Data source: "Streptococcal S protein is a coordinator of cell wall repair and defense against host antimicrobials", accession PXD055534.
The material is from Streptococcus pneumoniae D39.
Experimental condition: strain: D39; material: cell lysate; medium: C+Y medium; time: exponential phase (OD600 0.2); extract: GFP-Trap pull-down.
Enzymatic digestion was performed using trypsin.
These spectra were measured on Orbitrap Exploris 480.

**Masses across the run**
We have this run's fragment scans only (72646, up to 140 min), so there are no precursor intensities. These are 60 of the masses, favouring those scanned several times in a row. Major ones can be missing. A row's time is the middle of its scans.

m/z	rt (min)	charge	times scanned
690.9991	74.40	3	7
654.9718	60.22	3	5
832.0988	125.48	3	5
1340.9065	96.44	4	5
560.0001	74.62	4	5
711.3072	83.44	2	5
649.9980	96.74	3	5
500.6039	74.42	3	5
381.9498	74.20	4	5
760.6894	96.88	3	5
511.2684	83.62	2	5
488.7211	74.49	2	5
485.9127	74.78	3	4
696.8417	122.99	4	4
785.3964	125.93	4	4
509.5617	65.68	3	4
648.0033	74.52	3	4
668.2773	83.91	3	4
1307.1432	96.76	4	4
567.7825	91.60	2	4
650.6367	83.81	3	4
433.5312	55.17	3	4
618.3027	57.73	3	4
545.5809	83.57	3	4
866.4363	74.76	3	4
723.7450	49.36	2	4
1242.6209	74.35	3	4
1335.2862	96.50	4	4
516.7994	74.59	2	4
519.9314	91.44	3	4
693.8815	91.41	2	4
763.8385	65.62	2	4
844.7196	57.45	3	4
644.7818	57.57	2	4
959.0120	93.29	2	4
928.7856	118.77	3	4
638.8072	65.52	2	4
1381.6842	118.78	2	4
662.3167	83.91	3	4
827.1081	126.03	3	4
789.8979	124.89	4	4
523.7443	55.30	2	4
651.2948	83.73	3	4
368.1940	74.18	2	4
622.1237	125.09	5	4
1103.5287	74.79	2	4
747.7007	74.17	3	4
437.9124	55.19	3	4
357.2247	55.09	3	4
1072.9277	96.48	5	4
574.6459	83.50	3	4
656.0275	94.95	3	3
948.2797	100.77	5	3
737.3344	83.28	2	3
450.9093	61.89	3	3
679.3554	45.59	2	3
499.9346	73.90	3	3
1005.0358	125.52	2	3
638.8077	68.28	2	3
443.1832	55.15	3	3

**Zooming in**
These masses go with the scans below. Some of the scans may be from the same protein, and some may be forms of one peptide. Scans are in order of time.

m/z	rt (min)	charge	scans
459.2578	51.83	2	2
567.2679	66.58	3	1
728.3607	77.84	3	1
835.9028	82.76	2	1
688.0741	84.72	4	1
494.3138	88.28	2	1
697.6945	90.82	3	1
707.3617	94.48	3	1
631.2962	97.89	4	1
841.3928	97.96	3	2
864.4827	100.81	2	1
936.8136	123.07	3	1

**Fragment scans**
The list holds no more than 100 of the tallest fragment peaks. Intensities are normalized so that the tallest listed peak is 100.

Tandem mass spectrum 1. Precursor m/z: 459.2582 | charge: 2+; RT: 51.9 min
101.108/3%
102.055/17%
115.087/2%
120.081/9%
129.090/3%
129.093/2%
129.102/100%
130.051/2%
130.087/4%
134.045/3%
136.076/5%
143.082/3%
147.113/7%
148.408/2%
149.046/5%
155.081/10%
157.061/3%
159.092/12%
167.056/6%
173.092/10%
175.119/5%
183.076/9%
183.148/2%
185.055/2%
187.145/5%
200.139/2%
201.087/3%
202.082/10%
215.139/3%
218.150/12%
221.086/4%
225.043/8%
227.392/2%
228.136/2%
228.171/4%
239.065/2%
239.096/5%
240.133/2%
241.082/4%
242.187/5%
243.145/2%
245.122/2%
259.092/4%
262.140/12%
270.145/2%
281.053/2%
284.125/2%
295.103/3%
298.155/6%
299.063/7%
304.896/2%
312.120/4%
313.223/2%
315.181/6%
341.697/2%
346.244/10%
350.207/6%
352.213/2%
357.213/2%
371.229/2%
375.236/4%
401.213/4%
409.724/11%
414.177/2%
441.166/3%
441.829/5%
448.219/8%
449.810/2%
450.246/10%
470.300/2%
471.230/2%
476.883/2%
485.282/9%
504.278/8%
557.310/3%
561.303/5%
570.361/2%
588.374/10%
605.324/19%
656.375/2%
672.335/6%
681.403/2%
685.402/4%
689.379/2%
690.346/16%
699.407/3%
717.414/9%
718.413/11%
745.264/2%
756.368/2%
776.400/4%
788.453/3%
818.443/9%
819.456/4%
Fragment annotation:
| m/z | ion |
|---|---|
| 101.108 | immonium K |
| 102.055 | immonium E |
| 134.045 | y1 |
| 159.092 | immonium W |
| 228.171 | b2 |
| 262.140 | y2 |
| 357.213 | b3 |
| 401.213 | y6-NH3 2+ |
| 409.724 | y6 2+ |
| 448.219 | y3 |
| 470.300 | b4 |
| 561.303 | y4 |
| 656.375 | b5 |
| 672.335 | y5-H2O |
| 690.346 | y5 |
| 818.443 | y6 |
Potential peptides:
#1 VKELWKD | 95%
Protein: ABC transporter, ATP-binding protein (SPD_2057, A0A0H2ZME2)

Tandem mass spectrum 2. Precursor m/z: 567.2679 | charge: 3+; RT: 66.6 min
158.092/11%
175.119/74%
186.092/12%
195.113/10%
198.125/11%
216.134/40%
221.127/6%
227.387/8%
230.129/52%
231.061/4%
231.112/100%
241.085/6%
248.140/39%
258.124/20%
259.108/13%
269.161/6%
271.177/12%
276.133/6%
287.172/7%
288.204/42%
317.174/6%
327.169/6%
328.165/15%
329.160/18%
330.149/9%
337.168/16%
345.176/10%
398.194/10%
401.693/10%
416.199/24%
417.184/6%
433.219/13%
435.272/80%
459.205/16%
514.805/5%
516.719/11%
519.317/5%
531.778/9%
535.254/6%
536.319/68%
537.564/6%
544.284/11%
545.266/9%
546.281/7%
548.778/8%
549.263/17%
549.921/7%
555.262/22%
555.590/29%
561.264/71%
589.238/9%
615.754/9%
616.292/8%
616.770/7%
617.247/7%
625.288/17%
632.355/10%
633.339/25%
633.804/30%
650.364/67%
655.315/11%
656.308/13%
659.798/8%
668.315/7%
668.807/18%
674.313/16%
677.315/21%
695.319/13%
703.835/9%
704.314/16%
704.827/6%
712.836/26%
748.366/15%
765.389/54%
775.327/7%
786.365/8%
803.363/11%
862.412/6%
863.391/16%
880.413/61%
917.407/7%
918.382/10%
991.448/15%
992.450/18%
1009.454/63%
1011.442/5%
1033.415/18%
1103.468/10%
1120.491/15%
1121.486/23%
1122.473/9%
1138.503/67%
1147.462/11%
Fragment annotation:
| m/z | ion |
|---|---|
| 158.092 | y1-NH3 |
| 175.119 | y1 |
| 198.125 | int. SK-H2O |
| 216.134 | int. SK |
| 231.061 | int. DD |
| 248.140 | a2 |
| 258.124 | b2-H2O |
| 259.108 | b2-NH3 |
| 269.161 | int. ASK-H2O |
| 271.177 | y2-NH3 |
| 276.133 | b2 |
| 287.172 | int. ASK |
| 288.204 | y2 |
| 317.174 | y5-NH3 2+ |
| 327.169 | int. SKE-H2O |
| 329.160 | b3-H2O |
| 330.149 | b3-NH3 |
| 337.168 | b6-H2O 2+ |
| 345.176 | int. SKE |
| 401.693 | b7-H2O 2+ |
| 416.199 | b4-H2O |
| 417.184 | b4-NH3 |
| 435.272 | y3 |
| 459.205 | b8-H2O 2+ |
| 516.719 | b9-H2O 2+ |
| 536.319 | y4 |
| 544.284 | b5-H2O |
| 545.266 | b5-NH3 |
| 561.264 | p-H2O 3+ |
| 625.288 | y10-NH3 2+ |
| 632.355 | y5-H2O |
| 633.339 | y5-NH3 |
| 633.804 | y10 2+ |
| 650.364 | y5 |
| 668.315 | y11-H2O 2+ |
| 668.807 | y11-NH3 2+ |
| 674.313 | b6-NH3 |
| 677.315 | y11 2+ |
| 703.835 | y12-H2O 2+ |
| 704.314 | y12-NH3 2+ |
| 712.836 | y12 2+ |
| 748.366 | y6-NH3 |
| 765.389 | y6 |
| 786.365 | y13 2+ |
| 803.363 | b7-NH3 |
| 862.412 | y7-H2O |
| 863.391 | y7-NH3 |
| 880.413 | y7 |
| 917.407 | b8-H2O |
| 918.382 | b8-NH3 |
| 991.448 | y8-H2O |
| 992.450 | y8-H2O iso1 |
| 1009.454 | y8 |
| 1033.415 | b9-NH3 |
| 1120.491 | y9-H2O |
| 1121.486 | y9-NH3 |
| 1138.503 | y9 |
| 1147.462 | b10-NH3 |
Potential peptides:
#1 QFASKEEDDNTFLR | 99%
Protein: ABC transporter, ATP-binding protein (SPD_2057, A0A0H2ZME2)

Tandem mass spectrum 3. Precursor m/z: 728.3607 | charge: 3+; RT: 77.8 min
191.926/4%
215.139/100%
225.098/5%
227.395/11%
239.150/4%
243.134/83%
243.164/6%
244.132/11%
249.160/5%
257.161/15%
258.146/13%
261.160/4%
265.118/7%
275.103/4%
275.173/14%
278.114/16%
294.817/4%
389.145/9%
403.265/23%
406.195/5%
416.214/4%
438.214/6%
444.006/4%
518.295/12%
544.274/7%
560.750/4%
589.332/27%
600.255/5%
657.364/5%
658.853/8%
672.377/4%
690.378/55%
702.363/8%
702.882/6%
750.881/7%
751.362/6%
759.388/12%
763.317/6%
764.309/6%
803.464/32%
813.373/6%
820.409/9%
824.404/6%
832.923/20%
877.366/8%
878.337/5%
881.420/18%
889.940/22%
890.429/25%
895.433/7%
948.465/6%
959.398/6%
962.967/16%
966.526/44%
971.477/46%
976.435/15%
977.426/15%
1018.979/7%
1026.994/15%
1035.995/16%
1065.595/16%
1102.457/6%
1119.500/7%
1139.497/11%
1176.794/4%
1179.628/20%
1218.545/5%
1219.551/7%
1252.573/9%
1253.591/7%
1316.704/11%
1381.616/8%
Fragment annotation: -
Potential peptides: no confident match

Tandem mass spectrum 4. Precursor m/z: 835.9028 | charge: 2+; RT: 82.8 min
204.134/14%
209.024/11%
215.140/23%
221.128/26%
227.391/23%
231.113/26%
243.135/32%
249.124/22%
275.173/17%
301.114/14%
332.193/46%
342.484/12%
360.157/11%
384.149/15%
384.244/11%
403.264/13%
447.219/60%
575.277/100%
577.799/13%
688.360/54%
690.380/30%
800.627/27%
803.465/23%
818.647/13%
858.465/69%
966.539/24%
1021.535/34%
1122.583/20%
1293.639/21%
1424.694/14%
Fragment annotation:
| m/z | ion |
|---|---|
| 204.134 | y2 |
| 221.128 | a2 |
| 231.113 | b2-H2O |
| 249.124 | b2 |
| 275.173 | y3 |
| 301.114 | int. EGN |
| 332.193 | y4 |
| 360.157 | b3-H2O |
| 447.219 | y5 |
| 575.277 | y7 |
| 688.360 | y8 |
| 858.465 | y10 |
| 1021.535 | y11 |
| 1122.583 | y12 |
| 1293.639 | y14 |
Potential peptides:
#1 FTEGNTYGLIGAN[Deamidated]GAGK | 99%
Protein: ABC transporter, ATP-binding protein (SPD_2057, A0A0H2ZME2)

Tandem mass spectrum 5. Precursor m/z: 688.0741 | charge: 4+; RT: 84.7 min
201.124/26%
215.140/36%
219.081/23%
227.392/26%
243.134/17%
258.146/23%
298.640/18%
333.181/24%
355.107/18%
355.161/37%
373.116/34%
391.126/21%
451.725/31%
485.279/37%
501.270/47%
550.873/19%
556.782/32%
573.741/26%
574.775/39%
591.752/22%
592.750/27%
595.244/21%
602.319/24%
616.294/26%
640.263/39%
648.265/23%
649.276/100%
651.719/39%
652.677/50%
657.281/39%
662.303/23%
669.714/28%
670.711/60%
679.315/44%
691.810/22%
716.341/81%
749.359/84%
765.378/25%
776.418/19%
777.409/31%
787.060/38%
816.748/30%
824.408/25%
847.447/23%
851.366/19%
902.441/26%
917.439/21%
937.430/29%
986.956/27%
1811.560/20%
Fragment annotation:
| m/z | ion |
|---|---|
| 258.146 | y2-NH3 |
| 355.161 | int. PEQ |
| 373.116 | b4-H2O |
| 391.126 | b4 |
| 451.725 | y7 2+ |
| 501.270 | y4 |
| 602.319 | y5 |
| 662.303 | y10 2+ |
| 716.341 | y18 3+ |
| 749.359 | y19 3+ |
| 765.378 | y6 |
| 787.060 | y20 3+ |
| 902.441 | y7 |
| 917.439 | b9 |
Potential peptides:
#1 GDMSLVGTRPPTVDEYEHYTPEQK | 90%
Protein: Cps2E (cps2E, Q9ZII5)

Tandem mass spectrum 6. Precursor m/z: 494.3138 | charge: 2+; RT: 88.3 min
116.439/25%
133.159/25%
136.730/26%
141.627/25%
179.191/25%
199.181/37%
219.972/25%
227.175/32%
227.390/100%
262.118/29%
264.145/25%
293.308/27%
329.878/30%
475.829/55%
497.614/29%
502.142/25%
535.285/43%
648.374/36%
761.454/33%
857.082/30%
Fragment annotation:
| m/z | ion |
|---|---|
| 199.181 | a2 |
| 227.175 | b2 |
| 535.285 | y5 |
| 648.374 | y6 |
| 761.454 | y7 |
Potential peptides:
#1 ILLLTATSR | 85%
#2 other | 15%
Protein: Cps2E (cps2E, Q9ZII5)

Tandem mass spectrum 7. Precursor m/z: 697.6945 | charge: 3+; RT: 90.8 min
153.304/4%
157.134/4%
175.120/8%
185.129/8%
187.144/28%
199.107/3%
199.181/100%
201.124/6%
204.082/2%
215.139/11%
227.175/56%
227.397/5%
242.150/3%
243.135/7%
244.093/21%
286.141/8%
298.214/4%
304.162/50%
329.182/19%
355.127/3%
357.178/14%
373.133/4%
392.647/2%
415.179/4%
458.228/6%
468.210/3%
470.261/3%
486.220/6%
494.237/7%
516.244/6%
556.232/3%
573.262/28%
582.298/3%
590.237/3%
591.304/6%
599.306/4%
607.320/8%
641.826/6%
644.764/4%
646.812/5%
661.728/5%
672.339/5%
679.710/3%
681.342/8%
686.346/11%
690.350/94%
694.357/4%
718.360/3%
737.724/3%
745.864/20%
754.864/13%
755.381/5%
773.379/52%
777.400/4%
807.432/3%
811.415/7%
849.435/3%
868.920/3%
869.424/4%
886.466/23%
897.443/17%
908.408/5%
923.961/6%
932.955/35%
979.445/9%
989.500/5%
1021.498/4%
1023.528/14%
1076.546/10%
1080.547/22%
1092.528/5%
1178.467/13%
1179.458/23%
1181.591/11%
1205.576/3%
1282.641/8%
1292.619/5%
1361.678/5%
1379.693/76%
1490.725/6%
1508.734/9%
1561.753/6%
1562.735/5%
Fragment annotation:
| m/z | ion |
|---|---|
| 157.134 | int. LA-CO |
| 175.120 | y1 |
| 185.129 | int. LA |
| 199.107 | int. PT |
| 199.181 | a2 |
| 201.124 | int. IS |
| 215.139 | int. IE-CO |
| 227.175 | b2 |
| 242.150 | int. LAG |
| 243.135 | int. IE |
| 244.093 | int. AGD |
| 286.141 | int. GDI |
| 298.214 | b3 |
| 304.162 | y2 |
| 357.178 | int. LAGD |
| 415.179 | int. GDIE |
| 470.261 | b5 |
| 494.237 | int. PTTGH |
| 516.244 | y4 |
| 556.232 | y5-NH3 |
| 573.262 | y5 |
| 582.298 | y11-H2O 2+ |
| 591.304 | y11 2+ |
| 607.320 | int. PTTGHI |
| 641.826 | y12 2+ |
| 681.342 | y13-H2O 2+ |
| 686.346 | y6 |
| 690.350 | y13 2+ |
| 694.357 | b14-H2O 2+ |
| 745.864 | y14-H2O 2+ |
| 754.864 | y14 2+ |
| 755.381 | y7-H2O |
| 773.379 | y7 |
| 811.415 | y15 2+ |
| 868.920 | y16 2+ |
| 869.424 | y8-NH3 |
| 886.466 | y8 |
| 897.443 | y17 2+ |
| 923.961 | y18-H2O 2+ |
| 932.955 | y18 2+ |
| 989.500 | y19 2+ |
| 1023.528 | y9 |
| 1080.547 | y10 |
| 1181.591 | y11 |
| 1282.641 | y12 |
| 1361.678 | y13-H2O |
| 1379.693 | y13 |
| 1490.725 | y14-H2O |
| 1508.734 | y14 |
Potential peptides:
#1 ILAGDIEPTTGHISLGPDER | 99%
Protein: ABC transporter, ATP-binding protein (SPD_2057, A0A0H2ZME2)

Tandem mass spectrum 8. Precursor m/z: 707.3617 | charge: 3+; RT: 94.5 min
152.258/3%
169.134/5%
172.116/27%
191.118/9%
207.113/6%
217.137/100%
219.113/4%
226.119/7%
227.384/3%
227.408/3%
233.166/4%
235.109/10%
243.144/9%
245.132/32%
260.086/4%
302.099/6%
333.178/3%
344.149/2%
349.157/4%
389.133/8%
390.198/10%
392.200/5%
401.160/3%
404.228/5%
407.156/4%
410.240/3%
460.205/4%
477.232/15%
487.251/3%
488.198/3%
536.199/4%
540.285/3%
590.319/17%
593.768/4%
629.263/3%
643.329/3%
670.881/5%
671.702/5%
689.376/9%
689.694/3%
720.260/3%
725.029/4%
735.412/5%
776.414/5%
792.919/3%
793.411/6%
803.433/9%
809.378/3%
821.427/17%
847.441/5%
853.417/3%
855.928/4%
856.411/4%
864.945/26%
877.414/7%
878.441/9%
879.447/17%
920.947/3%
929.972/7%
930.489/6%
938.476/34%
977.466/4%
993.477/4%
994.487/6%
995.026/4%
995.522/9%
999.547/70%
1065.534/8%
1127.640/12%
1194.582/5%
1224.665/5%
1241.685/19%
Fragment annotation:
| m/z | ion |
|---|---|
| 207.113 | int. FS-CO |
| 217.137 | a2 |
| 235.109 | int. FS |
| 243.144 | int. NK |
| 245.132 | b2 |
| 260.086 | int. SGD |
| 302.099 | int. GDE |
| 333.178 | y3 |
| 389.133 | int. SGDE |
| 390.198 | y4 |
| 392.200 | b3 |
| 407.156 | int. FSGD |
| 410.240 | int. PVNV |
| 460.205 | y5-NH3 |
| 477.232 | y5 |
| 590.319 | y6 |
| 670.881 | y13 2+ |
| 689.376 | y7 |
| 735.412 | y14 2+ |
| 792.919 | y15 2+ |
| 803.433 | y8 |
| 821.427 | y16 2+ |
| 855.928 | y17-H2O 2+ |
| 864.945 | y17 2+ |
| 929.972 | y18-NH3 2+ |
| 938.476 | y18 2+ |
| 995.026 | y19 2+ |
| 995.522 | y19 2+ iso1 |
| 999.547 | y10 |
| 1127.640 | y11 |
| 1224.665 | y12-NH3 |
| 1241.685 | y12 |
Potential peptides:
#1 MLFSGDEVNKPVNVLSGGEK | 99%
Protein: ABC transporter, ATP-binding protein (SPD_2057, A0A0H2ZME2)

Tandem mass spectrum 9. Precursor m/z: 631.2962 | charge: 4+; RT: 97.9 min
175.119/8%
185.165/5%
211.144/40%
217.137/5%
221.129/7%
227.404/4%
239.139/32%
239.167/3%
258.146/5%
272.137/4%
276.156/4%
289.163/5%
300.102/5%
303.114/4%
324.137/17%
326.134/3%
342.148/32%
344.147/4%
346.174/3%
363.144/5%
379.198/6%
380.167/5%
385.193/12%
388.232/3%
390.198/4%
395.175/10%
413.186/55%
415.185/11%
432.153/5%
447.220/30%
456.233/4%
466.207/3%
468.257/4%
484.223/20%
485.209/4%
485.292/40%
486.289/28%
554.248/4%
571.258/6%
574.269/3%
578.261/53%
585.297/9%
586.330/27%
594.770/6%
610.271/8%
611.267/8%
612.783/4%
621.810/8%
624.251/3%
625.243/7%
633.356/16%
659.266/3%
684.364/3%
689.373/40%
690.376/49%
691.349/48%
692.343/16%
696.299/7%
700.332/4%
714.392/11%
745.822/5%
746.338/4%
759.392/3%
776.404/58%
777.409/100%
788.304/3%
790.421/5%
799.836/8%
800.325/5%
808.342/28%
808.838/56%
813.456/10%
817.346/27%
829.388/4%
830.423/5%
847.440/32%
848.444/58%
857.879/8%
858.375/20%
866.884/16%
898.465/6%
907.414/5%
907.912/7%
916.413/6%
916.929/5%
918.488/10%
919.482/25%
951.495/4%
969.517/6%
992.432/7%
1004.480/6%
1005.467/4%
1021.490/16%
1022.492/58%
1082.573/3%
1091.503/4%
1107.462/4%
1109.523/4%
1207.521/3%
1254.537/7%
Fragment annotation:
| m/z | ion |
|---|---|
| 258.146 | y2-H2O |
| 276.156 | y2 |
| 303.114 | int. MGN |
| 346.174 | y6 2+ |
| 363.144 | b3-NH3 |
| 380.167 | b3 |
| 390.198 | y3 |
| 432.153 | int. MGNE |
| 447.220 | y4 |
| 578.261 | y5 |
| 624.251 | b5-H2O |
| 625.243 | b5-NH3 |
| 659.266 | b10-NH3 2+ |
| 691.349 | y6 |
| 788.304 | b6-NH3 |
| 790.421 | y7 |
| 808.342 | b13-H2O 2+ |
| 808.838 | b13-NH3 2+ |
| 817.346 | b13 2+ |
| 857.879 | b14-H2O 2+ |
| 858.375 | b14-NH3 2+ |
| 866.884 | b14 2+ |
| 907.414 | b15-H2O 2+ |
| 907.912 | b15-NH3 2+ |
| 916.413 | b15 2+ |
Potential peptides:
#1 QNHFDYEDERAIDVVIMGNEK | 90%
Protein: ABC transporter, ATP-binding protein (SPD_2057, A0A0H2ZME2)

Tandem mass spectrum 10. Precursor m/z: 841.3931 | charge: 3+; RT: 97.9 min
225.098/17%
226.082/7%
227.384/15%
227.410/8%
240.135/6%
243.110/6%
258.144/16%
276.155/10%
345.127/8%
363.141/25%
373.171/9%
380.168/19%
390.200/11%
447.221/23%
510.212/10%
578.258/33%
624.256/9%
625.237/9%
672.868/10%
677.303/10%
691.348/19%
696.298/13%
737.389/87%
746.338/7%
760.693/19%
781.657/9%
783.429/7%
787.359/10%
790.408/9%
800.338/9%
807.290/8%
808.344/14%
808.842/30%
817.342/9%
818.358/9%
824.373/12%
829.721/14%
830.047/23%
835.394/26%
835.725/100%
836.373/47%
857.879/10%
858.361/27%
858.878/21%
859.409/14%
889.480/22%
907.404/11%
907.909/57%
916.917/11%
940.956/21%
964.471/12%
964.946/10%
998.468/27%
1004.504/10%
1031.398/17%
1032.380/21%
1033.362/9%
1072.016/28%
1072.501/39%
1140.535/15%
Same neutral mass as scan 9, in a different charge state and at about the same time. Shared peaks include scan 9's b3, b13 2+, y2, y3, y4, y5, y6 and y7.
Fragment annotation:
| m/z | ion |
|---|---|
| 225.098 | b2-H2O |
| 226.082 | b2-NH3 |
| 243.110 | b2 |
| 258.144 | y2-H2O |
| 276.155 | y2 |
| 363.141 | b3-NH3 |
| 373.171 | y3-NH3 |
| 380.168 | b3 |
| 390.200 | y3 |
| 447.221 | y4 |
| 510.212 | b4-NH3 |
| 578.258 | y5 |
| 624.256 | b5-H2O |
| 625.237 | b5-NH3 |
| 672.868 | y12 2+ |
| 691.348 | y6 |
| 737.389 | y13 2+ |
| 760.693 | y19 3+ |
| 790.408 | y7 |
| 808.344 | b13-H2O 2+ |
| 808.842 | b13-NH3 2+ |
| 817.342 | b13 2+ |
| 835.394 | p-H2O 3+ |
| 835.725 | p-NH3 3+ |
| 857.879 | b14-H2O 2+ |
| 858.361 | b14-NH3 2+ |
| 859.409 | y15 2+ |
| 889.480 | y8 |
| 907.404 | b15-H2O 2+ |
| 907.909 | b15-NH3 2+ |
| 940.956 | y16 2+ |
| 998.468 | y17 2+ |
| 1004.504 | y9 |
| 1031.398 | b8-H2O |
| 1032.380 | b8-NH3 |
| 1072.016 | y18 2+ |
| 1140.535 | y19 2+ |
Potential peptides:
#1 QNHFDYEDERAIDVVIMGNEK | 99%
Protein: ABC transporter, ATP-binding protein (SPD_2057, A0A0H2ZME2)

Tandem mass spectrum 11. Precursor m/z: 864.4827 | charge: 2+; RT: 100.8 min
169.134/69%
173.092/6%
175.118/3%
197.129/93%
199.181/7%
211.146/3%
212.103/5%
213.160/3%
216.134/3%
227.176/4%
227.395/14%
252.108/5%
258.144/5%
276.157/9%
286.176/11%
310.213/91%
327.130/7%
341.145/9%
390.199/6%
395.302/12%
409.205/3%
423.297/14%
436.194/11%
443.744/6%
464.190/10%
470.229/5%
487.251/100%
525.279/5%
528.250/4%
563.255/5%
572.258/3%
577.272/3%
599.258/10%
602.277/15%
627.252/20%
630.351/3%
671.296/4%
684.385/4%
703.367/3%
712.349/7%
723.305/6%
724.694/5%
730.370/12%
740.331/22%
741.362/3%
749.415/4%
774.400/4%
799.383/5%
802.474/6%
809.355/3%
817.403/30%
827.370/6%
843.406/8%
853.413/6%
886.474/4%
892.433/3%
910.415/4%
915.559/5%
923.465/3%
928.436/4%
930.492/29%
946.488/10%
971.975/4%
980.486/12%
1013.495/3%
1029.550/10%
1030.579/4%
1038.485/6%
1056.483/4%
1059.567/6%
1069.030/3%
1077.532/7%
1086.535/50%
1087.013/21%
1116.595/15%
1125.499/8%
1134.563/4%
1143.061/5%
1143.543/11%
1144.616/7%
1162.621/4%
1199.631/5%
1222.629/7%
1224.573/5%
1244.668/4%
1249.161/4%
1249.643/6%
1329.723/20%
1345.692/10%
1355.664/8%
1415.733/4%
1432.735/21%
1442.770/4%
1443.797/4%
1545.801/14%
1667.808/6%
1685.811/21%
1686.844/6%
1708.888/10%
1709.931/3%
Fragment annotation:
| m/z | ion |
|---|---|
| 173.092 | b2 |
| 175.118 | y1 |
| 286.176 | b3 |
| 802.474 | y7 |
| 915.559 | y8 |
| 1030.579 | y9 |
| 1144.616 | y10 |
| 1329.723 | y12 |
| 1442.770 | y13 |
Potential peptides:
#1 TALIGQNDIQTTALIR | 90%
Protein: ABC transporter, ATP-binding protein (SPD_2057, A0A0H2ZME2)

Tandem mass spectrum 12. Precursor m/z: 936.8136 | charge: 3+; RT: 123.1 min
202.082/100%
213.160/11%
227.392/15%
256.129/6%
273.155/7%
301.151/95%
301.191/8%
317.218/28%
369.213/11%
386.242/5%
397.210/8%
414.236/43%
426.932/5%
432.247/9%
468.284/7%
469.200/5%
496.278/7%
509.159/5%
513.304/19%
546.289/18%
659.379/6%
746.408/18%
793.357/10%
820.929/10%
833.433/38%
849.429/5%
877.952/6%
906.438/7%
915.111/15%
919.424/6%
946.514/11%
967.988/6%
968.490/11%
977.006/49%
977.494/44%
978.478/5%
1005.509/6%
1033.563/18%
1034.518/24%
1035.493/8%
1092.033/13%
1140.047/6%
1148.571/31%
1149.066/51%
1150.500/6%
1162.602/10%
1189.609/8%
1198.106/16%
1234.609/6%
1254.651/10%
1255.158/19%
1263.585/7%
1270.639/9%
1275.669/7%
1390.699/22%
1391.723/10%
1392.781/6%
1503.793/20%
Fragment annotation:
| m/z | ion |
|---|---|
| 202.082 | b2 |
| 213.160 | int. VL |
| 273.155 | a3 |
| 301.151 | b3 |
| 317.218 | y3 |
| 386.242 | a4 |
| 397.210 | b4-NH3 |
| 414.236 | b4 |
| 432.247 | y4 |
| 496.278 | b5-NH3 |
| 513.304 | b5 |
| 546.289 | y5 |
| 659.379 | y6 |
| 746.408 | y7 |
| 820.929 | y15 2+ |
| 833.433 | y8 |
| 877.952 | y16 2+ |
| 946.514 | y9 |
| 967.988 | y18-H2O 2+ |
| 968.490 | y18-NH3 2+ |
| 977.006 | y18 2+ |
| 1033.563 | y10 |
| 1034.518 | y19 2+ |
| 1092.033 | y20 2+ |
| 1140.047 | y21-NH3 2+ |
| 1148.571 | y21 2+ |
| 1149.066 | y21 2+ iso1 |
| 1162.602 | y11 |
| 1189.609 | y22-NH3 2+ |
| 1198.106 | y22 2+ |
| 1254.651 | y23 2+ |
| 1255.158 | y23 2+ iso1 |
| 1275.669 | y12 |
| 1390.699 | y13 |
| 1503.793 | y14 |
Potential peptides:
#1 SNVLVLDDPTNHLDLESISSLNDGLK | 99%
Protein: ABC transporter, ATP-binding protein (SPD_2057, A0A0H2ZME2)

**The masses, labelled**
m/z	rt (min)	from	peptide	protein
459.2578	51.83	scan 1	VKELWKD	ABC transporter, ATP-binding protein (A0A0H2ZME2)
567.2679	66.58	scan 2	QFASKEEDDNTFLR	ABC transporter, ATP-binding protein (A0A0H2ZME2)
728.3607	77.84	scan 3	no label	-
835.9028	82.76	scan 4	FTEGNTYGLIGAN[Deamidated]GAGK	ABC transporter, ATP-binding protein (A0A0H2ZME2)
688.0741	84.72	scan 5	GDMSLVGTRPPTVDEYEHYTPEQK	cps2E
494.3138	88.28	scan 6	ILLLTATSR	cps2E
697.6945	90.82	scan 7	ILAGDIEPTTGHISLGPDER	ABC transporter, ATP-binding protein (A0A0H2ZME2)
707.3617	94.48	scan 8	MLFSGDEVNKPVNVLSGGEK	ABC transporter, ATP-binding protein (A0A0H2ZME2)
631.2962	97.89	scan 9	QNHFDYEDERAIDVVIMGNEK	ABC transporter, ATP-binding protein (A0A0H2ZME2)
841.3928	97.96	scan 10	QNHFDYEDERAIDVVIMGNEK	ABC transporter, ATP-binding protein (A0A0H2ZME2)
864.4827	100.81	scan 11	TALIGQNDIQTTALIR	ABC transporter, ATP-binding protein (A0A0H2ZME2)
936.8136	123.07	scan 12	SNVLVLDDPTNHLDLESISSLNDGLK	ABC transporter, ATP-binding protein (A0A0H2ZME2)

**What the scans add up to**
- Scans 1, 2, 4, 7, 8, 9, 10, 11 and 12: 8 peptides of ABC transporter, ATP-binding protein (SPD_2057, A0A0H2ZME2). These scans cover residues 24-40, 46-65, 71-91, 348-363, 406-419, 425-444, 457-482 and 534-540 of its 540 residues.
- Scans 5 and 6: 2 peptides of Cps2E (cps2E, Q9ZII5). These scans cover residues 134-142 and 371-394 of its 455 residues.